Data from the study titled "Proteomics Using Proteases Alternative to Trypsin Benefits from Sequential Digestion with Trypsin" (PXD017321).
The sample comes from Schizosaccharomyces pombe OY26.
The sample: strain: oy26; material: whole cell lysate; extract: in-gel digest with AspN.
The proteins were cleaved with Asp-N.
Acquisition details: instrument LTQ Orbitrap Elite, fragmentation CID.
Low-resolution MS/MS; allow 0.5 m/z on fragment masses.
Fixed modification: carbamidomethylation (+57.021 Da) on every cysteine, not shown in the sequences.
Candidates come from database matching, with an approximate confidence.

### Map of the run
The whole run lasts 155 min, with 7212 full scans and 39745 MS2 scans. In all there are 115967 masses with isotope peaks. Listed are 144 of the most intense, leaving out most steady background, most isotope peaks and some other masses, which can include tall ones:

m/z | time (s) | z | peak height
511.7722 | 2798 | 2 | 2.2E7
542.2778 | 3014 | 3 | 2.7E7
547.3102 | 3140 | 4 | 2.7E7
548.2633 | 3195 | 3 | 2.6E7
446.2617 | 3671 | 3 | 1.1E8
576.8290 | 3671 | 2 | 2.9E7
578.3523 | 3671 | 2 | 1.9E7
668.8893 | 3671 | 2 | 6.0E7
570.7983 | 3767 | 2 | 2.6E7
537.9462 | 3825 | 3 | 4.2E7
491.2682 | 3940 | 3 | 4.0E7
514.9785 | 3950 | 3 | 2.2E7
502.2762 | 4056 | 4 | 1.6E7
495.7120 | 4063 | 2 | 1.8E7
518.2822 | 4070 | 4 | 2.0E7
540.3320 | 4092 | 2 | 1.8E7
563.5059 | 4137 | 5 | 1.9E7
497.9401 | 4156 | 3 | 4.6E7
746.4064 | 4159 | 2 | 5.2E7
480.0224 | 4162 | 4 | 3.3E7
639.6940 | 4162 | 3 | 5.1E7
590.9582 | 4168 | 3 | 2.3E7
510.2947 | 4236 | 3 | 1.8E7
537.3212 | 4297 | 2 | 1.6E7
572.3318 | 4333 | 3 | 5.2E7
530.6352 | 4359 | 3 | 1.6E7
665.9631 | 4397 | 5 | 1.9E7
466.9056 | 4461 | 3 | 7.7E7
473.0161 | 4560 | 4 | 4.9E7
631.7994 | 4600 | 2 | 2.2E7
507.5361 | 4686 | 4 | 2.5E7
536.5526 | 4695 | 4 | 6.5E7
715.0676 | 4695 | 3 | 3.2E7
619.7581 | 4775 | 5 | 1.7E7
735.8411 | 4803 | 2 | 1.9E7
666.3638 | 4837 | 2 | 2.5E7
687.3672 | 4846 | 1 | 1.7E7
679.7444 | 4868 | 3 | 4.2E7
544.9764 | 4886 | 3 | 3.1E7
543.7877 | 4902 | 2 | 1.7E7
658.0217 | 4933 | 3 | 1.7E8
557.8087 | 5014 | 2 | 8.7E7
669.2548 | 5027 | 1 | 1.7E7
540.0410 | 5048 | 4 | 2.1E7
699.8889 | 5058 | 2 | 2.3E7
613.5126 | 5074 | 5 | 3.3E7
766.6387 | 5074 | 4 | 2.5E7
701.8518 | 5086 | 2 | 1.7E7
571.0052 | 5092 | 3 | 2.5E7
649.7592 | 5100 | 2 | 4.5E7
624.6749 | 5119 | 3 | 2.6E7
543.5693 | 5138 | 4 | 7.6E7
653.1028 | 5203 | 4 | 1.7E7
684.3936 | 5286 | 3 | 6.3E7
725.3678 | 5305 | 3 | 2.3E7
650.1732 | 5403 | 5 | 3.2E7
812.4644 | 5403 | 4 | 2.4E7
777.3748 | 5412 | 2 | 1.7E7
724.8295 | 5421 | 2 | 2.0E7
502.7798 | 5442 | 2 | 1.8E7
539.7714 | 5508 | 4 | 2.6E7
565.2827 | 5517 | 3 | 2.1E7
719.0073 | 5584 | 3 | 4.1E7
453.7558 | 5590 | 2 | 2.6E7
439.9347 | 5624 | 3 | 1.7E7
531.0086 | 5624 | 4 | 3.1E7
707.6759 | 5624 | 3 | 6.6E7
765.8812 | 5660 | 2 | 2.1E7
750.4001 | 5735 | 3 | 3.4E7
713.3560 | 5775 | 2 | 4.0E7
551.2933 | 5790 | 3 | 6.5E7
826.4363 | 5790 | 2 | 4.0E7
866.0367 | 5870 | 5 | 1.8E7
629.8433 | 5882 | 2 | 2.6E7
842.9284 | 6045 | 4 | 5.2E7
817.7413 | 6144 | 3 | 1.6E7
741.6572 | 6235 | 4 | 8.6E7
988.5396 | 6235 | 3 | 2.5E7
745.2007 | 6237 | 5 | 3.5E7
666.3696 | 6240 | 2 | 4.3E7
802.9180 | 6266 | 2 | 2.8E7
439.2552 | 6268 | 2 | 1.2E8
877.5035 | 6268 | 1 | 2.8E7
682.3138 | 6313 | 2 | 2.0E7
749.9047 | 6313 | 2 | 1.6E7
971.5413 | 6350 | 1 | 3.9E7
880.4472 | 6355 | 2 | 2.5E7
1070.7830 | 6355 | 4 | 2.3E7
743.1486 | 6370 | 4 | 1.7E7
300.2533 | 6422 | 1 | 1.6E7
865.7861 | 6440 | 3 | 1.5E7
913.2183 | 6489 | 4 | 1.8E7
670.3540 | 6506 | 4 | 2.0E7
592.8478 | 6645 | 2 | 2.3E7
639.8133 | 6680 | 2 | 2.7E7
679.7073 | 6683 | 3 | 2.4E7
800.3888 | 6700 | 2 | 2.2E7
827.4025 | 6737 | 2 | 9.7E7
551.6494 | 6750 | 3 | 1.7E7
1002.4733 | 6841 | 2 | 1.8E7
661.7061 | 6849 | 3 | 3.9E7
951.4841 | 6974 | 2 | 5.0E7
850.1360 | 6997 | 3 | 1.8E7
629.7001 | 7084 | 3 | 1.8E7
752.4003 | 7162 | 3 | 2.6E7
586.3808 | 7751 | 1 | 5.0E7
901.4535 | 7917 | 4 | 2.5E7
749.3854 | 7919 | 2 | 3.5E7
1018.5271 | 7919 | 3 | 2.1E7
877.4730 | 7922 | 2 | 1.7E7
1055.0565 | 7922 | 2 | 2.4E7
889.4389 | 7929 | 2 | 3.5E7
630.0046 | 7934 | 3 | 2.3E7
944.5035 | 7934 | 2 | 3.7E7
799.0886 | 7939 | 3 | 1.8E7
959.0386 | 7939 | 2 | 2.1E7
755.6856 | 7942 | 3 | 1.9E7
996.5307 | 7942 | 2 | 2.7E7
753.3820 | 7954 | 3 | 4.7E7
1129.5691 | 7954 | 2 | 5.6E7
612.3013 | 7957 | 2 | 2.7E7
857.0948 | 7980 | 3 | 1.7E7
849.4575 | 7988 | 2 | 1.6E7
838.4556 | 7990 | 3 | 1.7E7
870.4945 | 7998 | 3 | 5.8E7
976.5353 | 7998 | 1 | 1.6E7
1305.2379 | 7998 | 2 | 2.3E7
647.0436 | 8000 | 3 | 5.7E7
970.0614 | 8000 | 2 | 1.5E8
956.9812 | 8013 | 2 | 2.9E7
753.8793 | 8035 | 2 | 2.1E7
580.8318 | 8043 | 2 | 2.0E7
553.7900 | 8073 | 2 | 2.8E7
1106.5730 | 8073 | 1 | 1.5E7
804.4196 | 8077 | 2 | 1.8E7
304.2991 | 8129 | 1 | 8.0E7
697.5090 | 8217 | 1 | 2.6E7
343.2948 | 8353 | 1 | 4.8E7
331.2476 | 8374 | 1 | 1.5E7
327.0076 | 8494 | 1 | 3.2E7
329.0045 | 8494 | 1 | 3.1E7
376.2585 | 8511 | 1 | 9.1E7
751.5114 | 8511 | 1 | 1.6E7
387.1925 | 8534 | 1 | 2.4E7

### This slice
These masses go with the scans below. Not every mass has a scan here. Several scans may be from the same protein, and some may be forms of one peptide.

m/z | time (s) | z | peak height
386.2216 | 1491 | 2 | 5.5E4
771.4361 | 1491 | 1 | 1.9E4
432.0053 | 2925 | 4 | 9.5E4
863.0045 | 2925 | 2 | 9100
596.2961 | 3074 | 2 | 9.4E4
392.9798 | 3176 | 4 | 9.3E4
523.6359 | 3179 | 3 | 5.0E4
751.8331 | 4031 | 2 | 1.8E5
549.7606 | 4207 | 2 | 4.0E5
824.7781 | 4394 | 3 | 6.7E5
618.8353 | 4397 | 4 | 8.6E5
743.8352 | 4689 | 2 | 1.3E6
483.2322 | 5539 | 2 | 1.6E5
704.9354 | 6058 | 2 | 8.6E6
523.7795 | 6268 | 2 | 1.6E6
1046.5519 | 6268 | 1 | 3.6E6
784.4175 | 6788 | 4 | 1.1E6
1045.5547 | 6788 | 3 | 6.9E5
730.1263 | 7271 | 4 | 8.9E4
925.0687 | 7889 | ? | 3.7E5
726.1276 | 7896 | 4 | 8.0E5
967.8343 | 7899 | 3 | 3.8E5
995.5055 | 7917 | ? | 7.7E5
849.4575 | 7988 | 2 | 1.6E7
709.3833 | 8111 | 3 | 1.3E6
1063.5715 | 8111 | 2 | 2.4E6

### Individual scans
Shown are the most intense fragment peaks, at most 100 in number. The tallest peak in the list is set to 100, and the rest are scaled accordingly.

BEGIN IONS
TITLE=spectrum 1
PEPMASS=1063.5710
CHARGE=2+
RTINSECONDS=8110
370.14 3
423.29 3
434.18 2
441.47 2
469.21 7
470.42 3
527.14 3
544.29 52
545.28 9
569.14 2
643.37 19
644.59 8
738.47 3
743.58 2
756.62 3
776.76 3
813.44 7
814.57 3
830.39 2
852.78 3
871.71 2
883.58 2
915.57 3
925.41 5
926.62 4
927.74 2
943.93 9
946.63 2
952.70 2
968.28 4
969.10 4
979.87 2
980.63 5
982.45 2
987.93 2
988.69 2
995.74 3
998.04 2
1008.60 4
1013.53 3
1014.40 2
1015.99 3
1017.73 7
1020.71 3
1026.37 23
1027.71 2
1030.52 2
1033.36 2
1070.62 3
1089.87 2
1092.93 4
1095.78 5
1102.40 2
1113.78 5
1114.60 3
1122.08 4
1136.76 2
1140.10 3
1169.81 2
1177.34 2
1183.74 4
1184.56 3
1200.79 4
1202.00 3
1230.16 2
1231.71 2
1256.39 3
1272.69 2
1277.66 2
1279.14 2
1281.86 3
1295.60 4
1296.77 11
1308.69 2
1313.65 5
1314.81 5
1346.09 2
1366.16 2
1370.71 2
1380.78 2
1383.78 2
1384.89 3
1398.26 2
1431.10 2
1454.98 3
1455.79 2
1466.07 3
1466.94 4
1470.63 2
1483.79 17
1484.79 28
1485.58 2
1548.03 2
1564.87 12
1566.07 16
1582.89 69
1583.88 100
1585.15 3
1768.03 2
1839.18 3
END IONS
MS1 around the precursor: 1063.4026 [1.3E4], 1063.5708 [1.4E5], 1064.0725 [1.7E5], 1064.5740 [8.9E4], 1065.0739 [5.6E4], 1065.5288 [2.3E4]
Rank 1: DILSDGAASLIGSLGLVPSANVG [99%]
Assignments: 1582.89 y18, 544.29 y6 or b5, 643.37 y7, 1483.79 b16, 1564.87 b17-H2O or y18-H2O, 1296.77 y14, 813.44 y9, 925.41 b10-H2O, 1313.65 b14, 1314.81 b14 isotope, 1183.74 y13, 738.47 y8-H2O, 1013.53 y11, 1070.62 y12, 1184.56 y13 isotope, 814.57 y9 isotope, 1454.98 y16, 915.57 a10, 1014.40 y11 isotope, 1370.71 b15, 830.39 b9

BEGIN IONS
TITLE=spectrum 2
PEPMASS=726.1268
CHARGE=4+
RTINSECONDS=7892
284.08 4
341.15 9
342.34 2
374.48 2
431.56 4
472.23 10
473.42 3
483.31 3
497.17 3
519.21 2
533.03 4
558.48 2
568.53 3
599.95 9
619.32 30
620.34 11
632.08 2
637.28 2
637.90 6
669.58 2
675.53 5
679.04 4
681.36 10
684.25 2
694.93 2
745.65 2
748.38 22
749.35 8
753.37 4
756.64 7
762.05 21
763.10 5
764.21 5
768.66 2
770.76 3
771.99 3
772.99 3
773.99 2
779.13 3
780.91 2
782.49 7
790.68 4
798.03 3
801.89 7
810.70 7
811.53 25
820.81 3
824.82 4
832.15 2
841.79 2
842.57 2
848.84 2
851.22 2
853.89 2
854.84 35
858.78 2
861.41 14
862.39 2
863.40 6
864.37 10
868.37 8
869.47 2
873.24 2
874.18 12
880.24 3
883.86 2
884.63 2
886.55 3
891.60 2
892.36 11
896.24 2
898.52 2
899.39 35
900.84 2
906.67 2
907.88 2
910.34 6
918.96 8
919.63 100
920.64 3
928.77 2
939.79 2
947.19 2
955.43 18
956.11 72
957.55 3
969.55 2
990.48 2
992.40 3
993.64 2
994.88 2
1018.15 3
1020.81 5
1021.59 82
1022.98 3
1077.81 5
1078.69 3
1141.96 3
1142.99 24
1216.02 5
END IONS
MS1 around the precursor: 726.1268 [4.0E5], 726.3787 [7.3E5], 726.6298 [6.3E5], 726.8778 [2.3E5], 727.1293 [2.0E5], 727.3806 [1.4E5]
Rank 1: DIAGRGIANPVATFRSVALMLEFMGHQ [99%]
Assignments: 919.63 y16++, 899.39 b18++, 854.84 b24+++ or b17-H2O++, 619.32 y5, 748.38 y6, 955.43 b19++, 861.41 y7, 620.34 y5 isotope, 681.36 b20+++, 472.23 y4, 341.15 y3, 599.95 b18+++, 749.35 y6 isotope, 284.08 y2, 473.42 y4 isotope, 992.40 y8, 862.39 y7 isotope

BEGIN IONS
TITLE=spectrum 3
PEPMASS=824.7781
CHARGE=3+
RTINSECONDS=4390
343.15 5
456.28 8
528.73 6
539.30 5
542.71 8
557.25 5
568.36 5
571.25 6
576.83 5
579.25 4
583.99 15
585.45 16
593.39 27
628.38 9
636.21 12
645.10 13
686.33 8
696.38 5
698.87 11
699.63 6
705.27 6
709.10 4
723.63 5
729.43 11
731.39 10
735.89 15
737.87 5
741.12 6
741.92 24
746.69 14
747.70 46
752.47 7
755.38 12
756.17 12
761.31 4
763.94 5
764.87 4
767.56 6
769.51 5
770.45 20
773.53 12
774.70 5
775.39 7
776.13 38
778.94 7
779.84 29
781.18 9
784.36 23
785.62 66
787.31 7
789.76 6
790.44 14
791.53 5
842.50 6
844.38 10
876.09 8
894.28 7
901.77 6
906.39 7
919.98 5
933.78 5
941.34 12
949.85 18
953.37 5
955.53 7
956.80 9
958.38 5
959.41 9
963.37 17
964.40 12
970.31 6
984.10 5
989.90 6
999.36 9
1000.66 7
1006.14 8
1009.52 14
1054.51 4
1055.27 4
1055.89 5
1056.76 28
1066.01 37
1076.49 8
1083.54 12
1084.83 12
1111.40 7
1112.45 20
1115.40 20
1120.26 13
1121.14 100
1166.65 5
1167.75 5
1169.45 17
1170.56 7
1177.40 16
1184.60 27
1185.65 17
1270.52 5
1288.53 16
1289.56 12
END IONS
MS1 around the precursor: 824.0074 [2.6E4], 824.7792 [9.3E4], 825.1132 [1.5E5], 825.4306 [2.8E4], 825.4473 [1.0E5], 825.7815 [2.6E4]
Rank 1: DKVLTEGKVLTPDLGGKSGTNEIT [99%]
Assignments: 747.70 b22+++, 1066.01 y21++, 1184.60 b11, 784.36 b15++, 1115.40 y22++, 963.37 y10, 1185.65 b11 isotope, 1177.40 b23++, 1288.53 y13, 645.10 y13++, 755.38 b14++, 964.40 y10 isotope, 1289.56 y13 isotope, 1083.54 b10, 698.87 b13++, 999.36 b20++, 456.28 b4, 1076.49 y11, 686.33 b6, 906.39 y9, 557.25 b5, 919.98 b18++, 958.38 y19++, 1166.65 b11-H2O, 343.15 b3

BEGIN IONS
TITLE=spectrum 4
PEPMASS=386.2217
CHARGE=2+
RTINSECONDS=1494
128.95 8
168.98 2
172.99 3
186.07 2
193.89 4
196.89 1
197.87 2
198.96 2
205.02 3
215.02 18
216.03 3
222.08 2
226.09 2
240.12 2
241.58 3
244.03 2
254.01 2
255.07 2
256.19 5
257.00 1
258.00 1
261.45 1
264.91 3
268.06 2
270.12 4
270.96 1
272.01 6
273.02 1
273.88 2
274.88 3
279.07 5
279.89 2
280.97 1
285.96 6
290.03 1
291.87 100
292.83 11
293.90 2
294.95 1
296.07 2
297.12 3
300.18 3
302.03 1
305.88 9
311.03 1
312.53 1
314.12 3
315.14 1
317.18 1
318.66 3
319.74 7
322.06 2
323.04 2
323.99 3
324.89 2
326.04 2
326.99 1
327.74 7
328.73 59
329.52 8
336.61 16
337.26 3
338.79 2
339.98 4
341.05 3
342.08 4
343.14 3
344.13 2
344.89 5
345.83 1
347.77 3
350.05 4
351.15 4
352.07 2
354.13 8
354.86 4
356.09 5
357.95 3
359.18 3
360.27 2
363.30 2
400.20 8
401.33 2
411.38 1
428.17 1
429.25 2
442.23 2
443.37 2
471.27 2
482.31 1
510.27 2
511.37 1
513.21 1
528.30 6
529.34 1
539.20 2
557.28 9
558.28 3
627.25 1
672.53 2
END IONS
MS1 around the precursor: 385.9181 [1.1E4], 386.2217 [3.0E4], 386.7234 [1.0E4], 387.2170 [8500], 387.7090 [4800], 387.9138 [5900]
Rank 1: DGAKGKPV [95%]
Assignments: 328.73 y7++, 215.02 y2, 557.28 b6, 400.20 y4, 354.13 b4-H2O, 528.30 y5, 558.28 b6 isotope, 172.99 b2, 539.20 b6-H2O, 401.33 y4 isotope, 529.34 y5 isotope

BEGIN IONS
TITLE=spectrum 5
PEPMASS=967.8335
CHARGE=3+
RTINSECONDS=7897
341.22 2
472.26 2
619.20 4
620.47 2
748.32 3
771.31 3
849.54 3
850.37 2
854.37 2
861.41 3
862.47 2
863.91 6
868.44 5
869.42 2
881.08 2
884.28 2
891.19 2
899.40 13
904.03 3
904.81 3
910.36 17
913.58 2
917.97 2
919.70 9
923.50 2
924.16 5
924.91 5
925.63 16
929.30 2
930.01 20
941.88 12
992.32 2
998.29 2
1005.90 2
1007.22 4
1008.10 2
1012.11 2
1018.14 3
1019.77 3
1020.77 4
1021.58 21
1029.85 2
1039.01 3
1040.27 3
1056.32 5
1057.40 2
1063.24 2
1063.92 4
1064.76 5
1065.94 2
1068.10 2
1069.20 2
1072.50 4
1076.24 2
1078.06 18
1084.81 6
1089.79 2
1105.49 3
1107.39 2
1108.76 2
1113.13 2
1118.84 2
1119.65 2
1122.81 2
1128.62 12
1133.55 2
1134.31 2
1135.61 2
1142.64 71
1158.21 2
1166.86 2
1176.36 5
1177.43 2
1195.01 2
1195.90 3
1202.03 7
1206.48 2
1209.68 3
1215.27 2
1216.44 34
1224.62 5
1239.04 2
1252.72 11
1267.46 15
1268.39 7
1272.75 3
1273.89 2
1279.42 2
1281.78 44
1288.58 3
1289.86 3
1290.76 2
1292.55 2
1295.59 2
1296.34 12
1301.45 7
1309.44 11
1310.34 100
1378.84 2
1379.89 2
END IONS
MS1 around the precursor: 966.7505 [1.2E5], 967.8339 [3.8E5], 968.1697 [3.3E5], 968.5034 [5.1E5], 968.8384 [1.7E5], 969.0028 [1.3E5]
Same neutral mass as scan 2, at another charge and at about the same time. The peaks in common include that scan's b18++, y3, y4, y6, y7, y8 and y16++.
Rank 1: DIAGRGIANPVATFRSVALMLEFMGHQ [99%]
Assignments: 1078.06 b21++, 910.36 y16-H2O++, 899.40 b18++, 1309.44 b25++, 919.70 y16++, 868.44 b9, 1064.76 b11, 861.41 y7, 1105.49 y9, 748.32 y6, 1135.61 b12, 1166.86 y21++, 341.22 y3, 472.26 y4, 992.32 y8, 1065.94 b11 isotope, 869.42 b9 isotope, 862.47 y7 isotope

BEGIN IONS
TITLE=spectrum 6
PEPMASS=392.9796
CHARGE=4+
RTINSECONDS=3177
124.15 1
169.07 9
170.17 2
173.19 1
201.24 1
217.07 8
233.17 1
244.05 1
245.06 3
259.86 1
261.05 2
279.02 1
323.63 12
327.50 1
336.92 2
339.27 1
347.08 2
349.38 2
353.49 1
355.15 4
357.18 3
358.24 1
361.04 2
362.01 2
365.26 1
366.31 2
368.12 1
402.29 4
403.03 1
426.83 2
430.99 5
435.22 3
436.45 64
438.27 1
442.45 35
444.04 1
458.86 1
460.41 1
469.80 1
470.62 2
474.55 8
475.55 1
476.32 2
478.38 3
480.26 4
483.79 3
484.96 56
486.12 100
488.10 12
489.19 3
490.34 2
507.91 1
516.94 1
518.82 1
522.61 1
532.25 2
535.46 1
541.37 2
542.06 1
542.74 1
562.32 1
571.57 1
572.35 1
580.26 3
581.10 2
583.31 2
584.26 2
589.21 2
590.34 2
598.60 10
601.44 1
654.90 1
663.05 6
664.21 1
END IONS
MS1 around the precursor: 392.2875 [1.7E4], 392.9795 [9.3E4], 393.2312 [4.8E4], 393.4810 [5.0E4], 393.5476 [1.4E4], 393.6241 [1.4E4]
Rank 1: LMENLPAKHKLKF [99%]
Assignments: 486.12 y12+++, 436.45 y7++, 484.96 y8++, 442.45 y11+++, 323.63 y8+++, 488.10 b4, 598.60 y10++, 217.07 a2, 663.05 y11++, 489.19 b4 isotope, 245.06 b2, 541.37 y9++

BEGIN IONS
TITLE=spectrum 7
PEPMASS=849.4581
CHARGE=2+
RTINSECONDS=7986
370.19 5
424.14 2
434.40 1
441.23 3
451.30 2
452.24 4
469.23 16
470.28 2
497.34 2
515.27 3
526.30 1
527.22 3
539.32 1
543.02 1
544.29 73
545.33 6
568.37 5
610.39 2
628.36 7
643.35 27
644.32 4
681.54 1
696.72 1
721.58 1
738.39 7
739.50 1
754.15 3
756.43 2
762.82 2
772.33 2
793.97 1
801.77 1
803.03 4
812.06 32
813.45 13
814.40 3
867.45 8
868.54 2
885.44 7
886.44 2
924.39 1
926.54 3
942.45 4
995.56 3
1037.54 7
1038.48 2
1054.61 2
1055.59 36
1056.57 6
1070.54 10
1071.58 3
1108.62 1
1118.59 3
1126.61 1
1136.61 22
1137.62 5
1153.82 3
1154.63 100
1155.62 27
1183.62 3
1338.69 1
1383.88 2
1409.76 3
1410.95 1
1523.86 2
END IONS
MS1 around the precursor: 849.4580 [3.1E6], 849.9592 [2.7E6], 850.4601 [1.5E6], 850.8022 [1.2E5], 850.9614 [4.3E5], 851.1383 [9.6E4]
Compared with scan 1, this peptide measures about 428.23 Da lighter. Shared peaks include that scan's y7, y9, y12 and y13. Moved by the same mass: that scan's b14 to 885.44 (b10 here), b15 to 942.45 (b11 here), b16 to 1055.59 (b12 here).
Rank 1: DGAASLIGSLGLVPSANVG [99%]
Assignments: 1154.63 b13, 544.29 y6, 1055.59 b12, 643.35 y7, 1155.62 b13 isotope, 1136.61 b13-H2O, 813.45 y9, 1070.54 y12, 867.45 b10-H2O, 885.44 b10, 628.36 b7, 1037.54 b12-H2O, 738.39 y8-H2O, 545.33 y6 isotope, 1056.57 b12 isotope, 942.45 b11, 644.32 y7 isotope, 1183.62 y13, 515.27 b6, 995.56 y11-H2O, 926.54 y10, 1409.76 b16, 1071.58 y12 isotope, 814.40 y9 isotope, 527.22 y6-NH3, 1383.88 y15, 772.33 b9, 1038.48 b12-H2O isotope, 868.54 b10-H2O isotope, 886.44 b10 isotope, 756.43 y8, 1410.95 b16 isotope, 1338.69 b15, 739.50 y8-H2O isotope

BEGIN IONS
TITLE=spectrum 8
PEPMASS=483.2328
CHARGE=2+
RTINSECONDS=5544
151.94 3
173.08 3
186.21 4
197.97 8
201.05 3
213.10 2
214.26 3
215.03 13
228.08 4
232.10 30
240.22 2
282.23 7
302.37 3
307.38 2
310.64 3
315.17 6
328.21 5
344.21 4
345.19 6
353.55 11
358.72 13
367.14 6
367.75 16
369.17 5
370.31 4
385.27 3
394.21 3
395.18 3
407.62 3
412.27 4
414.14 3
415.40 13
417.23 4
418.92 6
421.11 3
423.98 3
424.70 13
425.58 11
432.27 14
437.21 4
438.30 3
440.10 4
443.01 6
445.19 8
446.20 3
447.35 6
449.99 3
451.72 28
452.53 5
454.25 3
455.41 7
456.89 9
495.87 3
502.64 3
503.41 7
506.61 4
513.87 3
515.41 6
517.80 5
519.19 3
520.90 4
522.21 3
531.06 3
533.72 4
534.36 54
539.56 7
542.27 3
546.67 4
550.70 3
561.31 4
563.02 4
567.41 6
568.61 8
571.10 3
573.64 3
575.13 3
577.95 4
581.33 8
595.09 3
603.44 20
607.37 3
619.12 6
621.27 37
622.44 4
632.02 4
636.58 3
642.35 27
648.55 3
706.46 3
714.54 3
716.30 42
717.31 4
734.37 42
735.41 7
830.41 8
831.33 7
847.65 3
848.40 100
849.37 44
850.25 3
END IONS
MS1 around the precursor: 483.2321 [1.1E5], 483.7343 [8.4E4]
Rank 1: DPSYASINV [99%]
Assignments: 848.40 b8, 534.36 b5, 849.37 b8 isotope, 716.30 b7-H2O, 734.37 b7, 621.27 b6, 232.10 y2, 432.27 y4, 215.03 y2-NH3, 445.19 b4-H2O, 830.41 b8-H2O, 345.19 y3, 328.21 y3-NH3, 622.44 b6 isotope, 717.31 b7-H2O isotope, 446.20 b4-H2O isotope, 213.10 b2

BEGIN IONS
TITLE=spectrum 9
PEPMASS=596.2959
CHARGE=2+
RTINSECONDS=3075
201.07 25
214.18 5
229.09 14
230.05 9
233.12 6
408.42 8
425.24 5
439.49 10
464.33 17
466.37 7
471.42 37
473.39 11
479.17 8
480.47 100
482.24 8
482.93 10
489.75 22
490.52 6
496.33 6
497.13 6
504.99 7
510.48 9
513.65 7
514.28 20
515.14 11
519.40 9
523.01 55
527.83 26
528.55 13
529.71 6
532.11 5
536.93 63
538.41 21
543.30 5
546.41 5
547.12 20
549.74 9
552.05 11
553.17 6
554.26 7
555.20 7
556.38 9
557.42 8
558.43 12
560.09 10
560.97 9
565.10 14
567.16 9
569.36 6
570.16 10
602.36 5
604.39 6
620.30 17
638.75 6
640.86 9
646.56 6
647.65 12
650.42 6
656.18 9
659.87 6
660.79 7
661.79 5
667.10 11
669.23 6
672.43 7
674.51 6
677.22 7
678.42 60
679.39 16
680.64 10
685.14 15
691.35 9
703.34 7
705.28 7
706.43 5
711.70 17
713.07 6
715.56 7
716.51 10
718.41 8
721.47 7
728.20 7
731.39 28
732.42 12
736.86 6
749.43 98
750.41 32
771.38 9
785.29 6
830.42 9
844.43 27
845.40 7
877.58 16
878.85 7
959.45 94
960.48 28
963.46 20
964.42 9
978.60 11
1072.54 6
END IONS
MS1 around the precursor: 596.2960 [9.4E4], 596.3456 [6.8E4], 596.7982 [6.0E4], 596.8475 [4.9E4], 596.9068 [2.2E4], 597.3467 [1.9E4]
Relative to scan 3, this peptide measures about 1280.74 Da lighter. Shared peaks include that scan's y10. Shifted by that mass, divided by the ion's charge: scan 3's b23++ to 536.93 (b11++ here), y21++ to 425.24 (y8++ here).
Rank 1: DLGGKSGTNEIT [99%]
Assignments: 480.47 b10++, 959.45 b10, 536.93 b11++, 471.42 b5, 960.48 b10 isotope, 201.07 a2, 963.46 y10, 229.09 b2, 558.43 b6, 716.51 b8, 964.42 y10 isotope, 830.42 b9, 482.24 y10++, 721.47 y7, 703.34 y7-H2O, 233.12 y2, 1072.54 b11, 425.24 y8++

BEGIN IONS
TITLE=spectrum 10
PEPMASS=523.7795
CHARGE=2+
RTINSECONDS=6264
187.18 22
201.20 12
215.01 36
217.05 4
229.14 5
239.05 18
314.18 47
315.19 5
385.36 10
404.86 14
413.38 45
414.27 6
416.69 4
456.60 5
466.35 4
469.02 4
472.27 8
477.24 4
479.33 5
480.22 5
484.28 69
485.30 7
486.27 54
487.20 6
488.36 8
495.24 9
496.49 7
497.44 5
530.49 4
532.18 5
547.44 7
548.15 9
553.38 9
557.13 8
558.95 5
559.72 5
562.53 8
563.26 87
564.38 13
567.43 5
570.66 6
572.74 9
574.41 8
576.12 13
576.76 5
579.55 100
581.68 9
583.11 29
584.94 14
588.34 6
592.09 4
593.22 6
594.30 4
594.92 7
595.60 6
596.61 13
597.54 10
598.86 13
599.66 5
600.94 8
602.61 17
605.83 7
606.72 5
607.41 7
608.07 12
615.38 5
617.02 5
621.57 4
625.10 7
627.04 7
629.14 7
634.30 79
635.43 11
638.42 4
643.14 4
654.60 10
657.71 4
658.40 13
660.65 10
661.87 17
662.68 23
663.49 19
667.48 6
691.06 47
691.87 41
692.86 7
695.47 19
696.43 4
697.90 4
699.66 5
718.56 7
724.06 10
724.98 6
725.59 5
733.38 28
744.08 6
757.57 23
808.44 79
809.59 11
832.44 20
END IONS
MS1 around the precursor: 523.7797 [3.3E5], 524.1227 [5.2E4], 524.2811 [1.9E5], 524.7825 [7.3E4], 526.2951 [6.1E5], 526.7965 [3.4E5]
Rank 1: DVVVAPNLYG [99%]
Assignments: 563.26 y5, 808.44 b8, 634.30 y6, 484.28 b5, 314.18 b3, 413.38 b4, 215.01 b2, 733.38 y7, 187.18 a2, 832.44 y8, 695.47 b7, 239.05 y2, 564.38 y5 isotope, 809.59 b8 isotope, 635.43 y6 isotope, 485.30 b5 isotope, 414.27 b4 isotope, 696.43 b7 isotope

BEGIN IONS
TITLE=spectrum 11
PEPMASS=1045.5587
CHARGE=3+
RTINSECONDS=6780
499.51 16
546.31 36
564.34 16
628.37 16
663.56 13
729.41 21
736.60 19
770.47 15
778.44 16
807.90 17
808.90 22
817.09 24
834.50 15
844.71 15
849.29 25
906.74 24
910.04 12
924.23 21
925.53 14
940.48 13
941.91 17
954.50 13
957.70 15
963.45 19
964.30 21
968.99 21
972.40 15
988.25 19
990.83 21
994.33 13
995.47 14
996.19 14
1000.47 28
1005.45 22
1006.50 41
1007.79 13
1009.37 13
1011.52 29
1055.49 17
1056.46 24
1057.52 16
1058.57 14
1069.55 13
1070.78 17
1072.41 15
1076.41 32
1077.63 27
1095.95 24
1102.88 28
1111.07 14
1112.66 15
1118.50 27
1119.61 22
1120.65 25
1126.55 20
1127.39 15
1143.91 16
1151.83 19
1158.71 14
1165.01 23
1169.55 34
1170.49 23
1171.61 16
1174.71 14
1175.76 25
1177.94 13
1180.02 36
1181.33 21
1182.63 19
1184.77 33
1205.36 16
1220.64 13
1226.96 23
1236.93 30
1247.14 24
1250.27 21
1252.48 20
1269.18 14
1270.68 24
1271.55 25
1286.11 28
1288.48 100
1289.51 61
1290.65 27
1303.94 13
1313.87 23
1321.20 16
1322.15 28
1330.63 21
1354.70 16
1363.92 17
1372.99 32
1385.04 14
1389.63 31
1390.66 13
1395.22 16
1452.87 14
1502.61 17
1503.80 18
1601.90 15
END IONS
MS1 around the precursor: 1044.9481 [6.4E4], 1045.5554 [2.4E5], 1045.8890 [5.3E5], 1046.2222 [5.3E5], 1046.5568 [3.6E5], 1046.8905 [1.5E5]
Against scan 3, this peptide measures about 662.34 Da heavier. Shared peaks include that scan's y11 and y13. Shifted by that mass: scan 3's b3 to 1005.45 (b9 here), b4 to 1118.50 (b10 here).
Rank 1: DIYTAVDKVLTEGKVLTPDLGGKSGTNEIT [99%]
Assignments: 1288.48 y13, 1289.51 y13 isotope, 1076.41 y11, 1389.63 y14, 1236.93 y24++, 1286.11 y25++, 1118.50 b10, 849.29 y8, 817.09 b15++, 1005.45 b9, 1119.61 b10 isotope, 1330.63 b26++ or b12-H2O, 963.45 y10 or b18-H2O++, 1503.80 y15 isotope, 1502.61 y15, 972.40 b18++, 1390.66 y14 isotope, 1009.37 y20++

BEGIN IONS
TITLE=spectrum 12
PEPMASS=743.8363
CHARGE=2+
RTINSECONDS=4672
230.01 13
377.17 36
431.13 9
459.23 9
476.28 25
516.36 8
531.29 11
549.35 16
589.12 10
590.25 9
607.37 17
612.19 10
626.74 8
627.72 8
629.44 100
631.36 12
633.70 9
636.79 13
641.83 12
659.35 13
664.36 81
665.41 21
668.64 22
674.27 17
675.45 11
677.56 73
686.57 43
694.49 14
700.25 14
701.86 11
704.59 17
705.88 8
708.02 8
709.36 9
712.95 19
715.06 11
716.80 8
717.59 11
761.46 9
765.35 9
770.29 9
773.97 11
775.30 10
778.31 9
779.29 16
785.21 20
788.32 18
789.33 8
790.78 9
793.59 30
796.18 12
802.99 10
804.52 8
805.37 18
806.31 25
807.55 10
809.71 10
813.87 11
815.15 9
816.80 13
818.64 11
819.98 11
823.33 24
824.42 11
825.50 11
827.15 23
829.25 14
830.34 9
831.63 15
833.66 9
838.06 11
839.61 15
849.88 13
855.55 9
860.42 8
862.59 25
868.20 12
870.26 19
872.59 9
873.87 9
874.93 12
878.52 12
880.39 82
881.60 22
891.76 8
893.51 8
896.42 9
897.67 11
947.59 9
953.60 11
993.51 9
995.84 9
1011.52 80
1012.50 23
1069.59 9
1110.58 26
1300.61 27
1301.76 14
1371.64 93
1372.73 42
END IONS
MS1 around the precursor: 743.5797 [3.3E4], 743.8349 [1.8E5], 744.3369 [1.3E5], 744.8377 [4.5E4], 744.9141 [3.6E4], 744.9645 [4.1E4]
Rank 1: DNFVMSEPVHGSAP [98%]
Assignments: 629.44 y12++, 1371.64 y13, 880.39 y9, 664.36 y7, 1011.52 y10, 677.56 y13-H2O++ or b13-H2O++, 686.57 y13++ or b13++, 1372.73 y13 isotope, 377.17 b3, 1300.61 b12, 1110.58 y11, 476.28 b4, 806.31 b7-NH3, 823.33 b7, 1012.50 y10 isotope, 665.41 y7 isotope, 805.37 b7-H2O, 607.37 b5, 549.35 y6-H2O, 1301.76 b12 isotope, 230.01 b2, 824.42 b7 isotope, 459.23 b4-NH3, 993.51 y10-H2O

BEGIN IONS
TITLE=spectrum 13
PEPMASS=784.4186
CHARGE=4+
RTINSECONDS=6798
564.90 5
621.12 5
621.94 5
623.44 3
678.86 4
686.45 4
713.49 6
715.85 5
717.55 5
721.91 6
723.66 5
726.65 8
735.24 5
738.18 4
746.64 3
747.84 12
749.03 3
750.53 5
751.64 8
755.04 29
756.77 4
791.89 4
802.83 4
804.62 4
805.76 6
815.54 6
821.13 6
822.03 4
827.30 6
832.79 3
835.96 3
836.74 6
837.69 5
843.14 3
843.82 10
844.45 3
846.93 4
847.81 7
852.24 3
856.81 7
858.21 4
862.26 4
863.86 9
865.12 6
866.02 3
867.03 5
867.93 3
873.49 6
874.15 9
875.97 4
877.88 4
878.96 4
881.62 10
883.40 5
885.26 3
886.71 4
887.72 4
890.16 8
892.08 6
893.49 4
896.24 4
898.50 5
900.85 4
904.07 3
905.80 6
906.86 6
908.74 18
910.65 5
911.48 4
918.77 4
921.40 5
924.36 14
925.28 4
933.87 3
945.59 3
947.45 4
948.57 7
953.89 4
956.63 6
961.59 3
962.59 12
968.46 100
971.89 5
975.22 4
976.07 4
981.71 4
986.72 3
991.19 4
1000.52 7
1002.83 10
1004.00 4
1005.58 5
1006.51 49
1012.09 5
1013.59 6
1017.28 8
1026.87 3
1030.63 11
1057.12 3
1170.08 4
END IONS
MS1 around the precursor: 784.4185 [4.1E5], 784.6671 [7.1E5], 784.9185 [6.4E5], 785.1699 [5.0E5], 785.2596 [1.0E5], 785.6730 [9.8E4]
Rank 1: DIYTAVDKVLTEGKVLTPDLGGKSGTNEIT [90%]
Assignments: 968.46 b28+++, 924.36 b17++, 751.64 y15++, 1005.58 b9

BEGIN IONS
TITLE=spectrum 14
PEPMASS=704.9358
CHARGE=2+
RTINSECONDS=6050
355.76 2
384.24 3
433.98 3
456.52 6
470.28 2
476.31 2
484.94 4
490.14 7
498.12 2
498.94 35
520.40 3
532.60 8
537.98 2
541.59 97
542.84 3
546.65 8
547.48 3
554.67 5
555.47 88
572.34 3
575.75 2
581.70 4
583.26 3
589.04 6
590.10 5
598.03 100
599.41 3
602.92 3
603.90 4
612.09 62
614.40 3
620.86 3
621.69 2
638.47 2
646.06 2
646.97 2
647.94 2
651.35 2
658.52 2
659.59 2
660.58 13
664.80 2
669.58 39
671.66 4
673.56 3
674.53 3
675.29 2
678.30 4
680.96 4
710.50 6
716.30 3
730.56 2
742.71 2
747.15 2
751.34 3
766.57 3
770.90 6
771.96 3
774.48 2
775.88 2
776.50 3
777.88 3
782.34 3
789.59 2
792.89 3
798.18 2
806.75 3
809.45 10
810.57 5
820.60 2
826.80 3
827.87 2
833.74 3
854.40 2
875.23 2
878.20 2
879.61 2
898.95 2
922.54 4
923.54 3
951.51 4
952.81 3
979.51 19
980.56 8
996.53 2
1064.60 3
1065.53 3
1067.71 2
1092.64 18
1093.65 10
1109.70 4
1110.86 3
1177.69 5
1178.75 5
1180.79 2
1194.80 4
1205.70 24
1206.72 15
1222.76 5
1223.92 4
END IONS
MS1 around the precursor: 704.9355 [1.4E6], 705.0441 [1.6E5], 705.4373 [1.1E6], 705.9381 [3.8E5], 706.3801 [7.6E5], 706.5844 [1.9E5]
Rank 1: [+42.0106]-SATRRIVLGLIPA [98%]
Assignments: 555.47 b10++, 612.09 b11++, 498.94 b9++, 1205.70 b11-NH3, 979.51 b9-NH3, 1092.64 b10-NH3, 1206.72 b11-NH3 isotope, 660.58 b12++, 1093.65 b10-NH3 isotope, 809.45 b7-NH3, 980.56 b9-NH3 isotope, 1222.76 b11, 810.57 b7-NH3 isotope, 1109.70 b10, 922.54 b8-NH3, 1223.92 b11 isotope, 1110.86 b10 isotope, 923.54 b8-NH3 isotope, 614.40 b5, 996.53 b9, 470.28 y5

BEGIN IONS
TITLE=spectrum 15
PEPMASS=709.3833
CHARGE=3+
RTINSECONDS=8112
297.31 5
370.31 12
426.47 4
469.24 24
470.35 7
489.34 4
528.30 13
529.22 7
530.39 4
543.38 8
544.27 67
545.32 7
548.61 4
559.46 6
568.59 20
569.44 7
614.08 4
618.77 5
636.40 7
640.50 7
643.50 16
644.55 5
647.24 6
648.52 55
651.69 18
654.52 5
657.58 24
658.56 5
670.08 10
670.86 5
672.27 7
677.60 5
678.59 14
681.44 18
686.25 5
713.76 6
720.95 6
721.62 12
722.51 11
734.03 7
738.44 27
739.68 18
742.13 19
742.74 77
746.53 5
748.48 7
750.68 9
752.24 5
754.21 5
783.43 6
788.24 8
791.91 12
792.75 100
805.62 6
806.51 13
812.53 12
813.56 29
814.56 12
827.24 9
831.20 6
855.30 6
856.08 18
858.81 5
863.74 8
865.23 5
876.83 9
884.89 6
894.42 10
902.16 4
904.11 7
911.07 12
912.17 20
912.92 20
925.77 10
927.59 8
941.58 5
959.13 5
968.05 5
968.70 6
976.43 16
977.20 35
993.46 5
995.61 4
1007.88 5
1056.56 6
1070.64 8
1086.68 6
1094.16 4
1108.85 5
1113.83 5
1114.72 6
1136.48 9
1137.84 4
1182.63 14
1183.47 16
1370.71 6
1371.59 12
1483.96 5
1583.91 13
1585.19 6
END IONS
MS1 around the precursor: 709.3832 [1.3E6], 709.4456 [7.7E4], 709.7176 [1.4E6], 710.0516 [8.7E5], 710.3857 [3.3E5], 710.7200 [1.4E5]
Same neutral mass as scan 1, in a different charge state and at about the same time. The peaks in common include that scan's b15, b16, y7, y9, y12 and y13.
Rank 1: DILSDGAASLIGSLGLVPSANVG [90%]
Assignments: 742.74 b16++, 544.27 y6 or b5, 648.52 b14-H2O++, 813.56 y9, 738.44 y8-H2O, 657.58 b14++, 1183.47 y13, 643.50 y7, 976.43 b21++, 1182.63 b13-H2O, 791.91 b17++, 814.56 y9 isotope, 812.53 b9-H2O, 1070.64 y12, 672.27 b7, 1056.56 b11, 1370.71 b15, 644.55 y7 isotope, 1483.96 b16

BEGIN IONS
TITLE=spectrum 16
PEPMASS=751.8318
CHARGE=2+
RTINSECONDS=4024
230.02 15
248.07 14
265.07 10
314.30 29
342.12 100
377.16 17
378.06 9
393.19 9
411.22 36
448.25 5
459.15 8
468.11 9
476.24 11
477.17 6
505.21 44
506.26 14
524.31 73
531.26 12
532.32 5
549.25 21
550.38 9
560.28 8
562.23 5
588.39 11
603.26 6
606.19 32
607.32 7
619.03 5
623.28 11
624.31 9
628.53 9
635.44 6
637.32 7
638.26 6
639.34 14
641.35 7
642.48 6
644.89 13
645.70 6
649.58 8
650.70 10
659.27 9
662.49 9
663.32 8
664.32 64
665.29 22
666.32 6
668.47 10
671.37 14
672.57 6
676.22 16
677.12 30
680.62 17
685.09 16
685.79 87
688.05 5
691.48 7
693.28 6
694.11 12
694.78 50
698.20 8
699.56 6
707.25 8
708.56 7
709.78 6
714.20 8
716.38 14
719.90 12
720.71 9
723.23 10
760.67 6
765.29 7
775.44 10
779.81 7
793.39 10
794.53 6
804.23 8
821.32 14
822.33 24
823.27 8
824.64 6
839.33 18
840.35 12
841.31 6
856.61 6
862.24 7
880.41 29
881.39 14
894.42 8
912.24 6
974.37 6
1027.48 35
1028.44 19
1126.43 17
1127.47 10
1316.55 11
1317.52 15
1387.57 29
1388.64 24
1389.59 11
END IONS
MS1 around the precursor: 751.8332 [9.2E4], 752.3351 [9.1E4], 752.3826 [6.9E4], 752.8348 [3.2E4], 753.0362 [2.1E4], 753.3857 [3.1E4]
Against scan 12, this peptide measures about 15.99 Da heavier. Shared peaks include that scan's b2, b3, b4, y7 and y9. Moved by the same mass: that scan's b5 to 623.28, b7 to 839.33, b12 to 1316.55, y10 to 1027.48, y11 to 1126.43.
Rank 1: DNFVM[+15.9949]SEPVHGSAP [90%] / NDFVM[+15.9949]SEPVHGSAP [10%]
The peaks leave doubt about the order of one residue pair.
Assignments, taking the likeliest candidate: 664.32 y7, 694.78 y13++ or b13++, 505.21 y10-H2O++, 1027.48 y10, 606.19 b5-NH3, 1387.57 y13 or b13, 880.41 y9, 822.33 b7-NH3, 665.29 y7 isotope, 549.25 y6-H2O, 1028.44 y10 isotope, 839.33 b7, 377.16 b3, 1126.43 y11, 230.02 b2, 881.39 y9 isotope, 821.32 b7-H2O, 840.35 b7 isotope, 1316.55 b12, 476.24 b4, 623.28 b5, 1127.47 y11 isotope, 793.39 y8, 550.38 y6-H2O isotope, 468.11 y5, 459.15 b4-NH3, 823.27 b7-NH3 isotope, 607.32 b5-NH3 isotope, 637.32 y12++, 693.28 b6-NH3, 794.53 y8 isotope, 448.25 a4

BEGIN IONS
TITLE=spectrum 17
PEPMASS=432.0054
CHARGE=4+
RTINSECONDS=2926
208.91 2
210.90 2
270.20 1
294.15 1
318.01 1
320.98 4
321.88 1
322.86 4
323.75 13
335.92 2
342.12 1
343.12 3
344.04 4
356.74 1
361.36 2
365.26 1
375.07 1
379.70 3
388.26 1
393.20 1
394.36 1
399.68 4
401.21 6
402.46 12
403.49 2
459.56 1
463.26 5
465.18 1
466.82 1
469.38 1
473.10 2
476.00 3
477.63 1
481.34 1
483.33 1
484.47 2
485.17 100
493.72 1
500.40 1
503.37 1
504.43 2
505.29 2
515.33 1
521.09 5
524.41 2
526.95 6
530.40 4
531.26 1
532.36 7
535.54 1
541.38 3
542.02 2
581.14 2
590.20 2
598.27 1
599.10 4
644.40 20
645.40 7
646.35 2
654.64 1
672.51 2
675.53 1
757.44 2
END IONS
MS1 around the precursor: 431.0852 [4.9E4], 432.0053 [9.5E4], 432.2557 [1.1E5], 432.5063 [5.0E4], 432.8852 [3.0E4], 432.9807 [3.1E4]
Compared with scan 6, the neutral mass is about 156.10 Da heavier. Shared peaks include that scan's y8++, y8+++ and y9++. Shifted by that mass: scan 6's b2 to 401.21 (b3 here), b4 to 644.40 (b5 here).
Rank 1: RLMENLPAKHKLKF [99%]
Assignments: 485.17 y8++, 644.40 b5, 323.75 y8+++, 645.40 b5 isotope, 401.21 b3, 463.26 b8++, 530.40 b4, 541.38 y9++, 531.26 b4 isotope

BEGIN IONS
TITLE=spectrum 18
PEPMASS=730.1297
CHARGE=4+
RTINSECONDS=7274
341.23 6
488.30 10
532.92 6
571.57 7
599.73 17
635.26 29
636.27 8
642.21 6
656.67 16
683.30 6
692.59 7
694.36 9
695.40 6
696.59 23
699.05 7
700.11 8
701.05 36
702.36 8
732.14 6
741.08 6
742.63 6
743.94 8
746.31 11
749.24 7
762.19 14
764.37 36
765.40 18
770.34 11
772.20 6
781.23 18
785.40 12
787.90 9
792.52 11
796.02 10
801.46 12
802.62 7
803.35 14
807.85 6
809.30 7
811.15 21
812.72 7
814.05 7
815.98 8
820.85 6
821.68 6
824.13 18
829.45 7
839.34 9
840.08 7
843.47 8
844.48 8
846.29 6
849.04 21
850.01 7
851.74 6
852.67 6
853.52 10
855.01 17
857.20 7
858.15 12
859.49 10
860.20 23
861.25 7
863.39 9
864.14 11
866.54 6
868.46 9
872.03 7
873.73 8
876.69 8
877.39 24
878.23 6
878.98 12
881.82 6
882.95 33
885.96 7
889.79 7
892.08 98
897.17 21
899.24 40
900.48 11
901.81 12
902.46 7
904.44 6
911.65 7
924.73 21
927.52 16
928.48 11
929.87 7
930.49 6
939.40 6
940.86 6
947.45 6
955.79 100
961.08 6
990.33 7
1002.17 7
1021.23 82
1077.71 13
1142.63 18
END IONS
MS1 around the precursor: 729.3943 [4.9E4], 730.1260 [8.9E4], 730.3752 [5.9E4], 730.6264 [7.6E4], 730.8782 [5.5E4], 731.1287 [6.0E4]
Compared with scan 5, this peptide measures about 16.01 Da heavier. The peaks in common include that scan's b9, b18++, b21++ and y3. Moved by the same mass, divided by the ion's charge: scan 5's y4 to 488.30, y6 to 764.37, y7 to 877.39, y16++ to 927.52.
Rank 1: DIAGRGIANPVATFRSVALMLEFM[+15.9949]GHQ [90%]
Assignments: 955.79 b19++, 892.08 y15++, 1021.23 b20++, 899.24 b18++, 764.37 y6, 882.95 y15-H2O++, 635.26 y5, 877.39 y7, 924.73 b26+++, 765.40 y6 isotope, 927.52 y16++, 1077.71 b21++, 746.31 y6-H2O, 770.34 b15++, 488.30 y4, 863.39 b17++, 868.46 b9, 636.27 y5 isotope, 873.73 y24+++, 814.05 b16++, 878.23 y7 isotope, 341.23 y3

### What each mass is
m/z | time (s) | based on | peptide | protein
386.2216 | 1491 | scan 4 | DGAKGKPV | lys12
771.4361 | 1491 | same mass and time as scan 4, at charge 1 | DGAKGKPV | lys12
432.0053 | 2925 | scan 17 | RLMENLPAKHKLKF | lys12
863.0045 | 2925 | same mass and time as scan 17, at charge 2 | RLMENLPAKHKLKF | lys12
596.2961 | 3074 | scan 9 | DLGGKSGTNEIT | lys12
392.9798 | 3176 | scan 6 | LMENLPAKHKLKF | lys12
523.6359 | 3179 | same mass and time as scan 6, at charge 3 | LMENLPAKHKLKF | lys12
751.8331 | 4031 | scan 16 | DNFVM[+15.9949]SEPVHGSAP | lys12
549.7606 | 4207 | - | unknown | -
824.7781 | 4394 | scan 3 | DKVLTEGKVLTPDLGGKSGTNEIT | lys12
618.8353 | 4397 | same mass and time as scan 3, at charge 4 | DKVLTEGKVLTPDLGGKSGTNEIT | lys12
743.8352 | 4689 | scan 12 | DNFVMSEPVHGSAP | lys12
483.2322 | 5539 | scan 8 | DPSYASINV | lys12
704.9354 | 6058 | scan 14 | [+42.0106]-SATRRIVLGLIPA | lys12
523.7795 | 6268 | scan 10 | DVVVAPNLYG | lys12
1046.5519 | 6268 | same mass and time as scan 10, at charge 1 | DVVVAPNLYG | lys12
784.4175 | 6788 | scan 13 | DIYTAVDKVLTEGKVLTPDLGGKSGTNEIT | lys12
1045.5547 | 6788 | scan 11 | DIYTAVDKVLTEGKVLTPDLGGKSGTNEIT | lys12
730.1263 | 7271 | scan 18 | DIAGRGIANPVATFRSVALMLEFM[+15.9949]GHQ | lys12
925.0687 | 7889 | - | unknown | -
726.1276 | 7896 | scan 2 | DIAGRGIANPVATFRSVALMLEFMGHQ | lys12
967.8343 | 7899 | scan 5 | DIAGRGIANPVATFRSVALMLEFMGHQ | lys12
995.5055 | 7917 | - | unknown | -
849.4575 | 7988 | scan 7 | DGAASLIGSLGLVPSANVG | lys12
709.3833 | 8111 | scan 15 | DILSDGAASLIGSLGLVPSANVG | lys12
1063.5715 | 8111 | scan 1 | DILSDGAASLIGSLGLVPSANVG | lys12

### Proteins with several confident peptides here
- Scans 1, 2, 3, 4, 5, 6, 7, 8, 9, 10, 11, 12, 13, 14, 15, 16, 17 and 18: 13 peptides of Homoisocitrate dehydrogenase (lys12, O14104). These scans cover residues 2-14, 27-40, 113-120, 218-226, 246-319 and 324-353 of its 362 residues.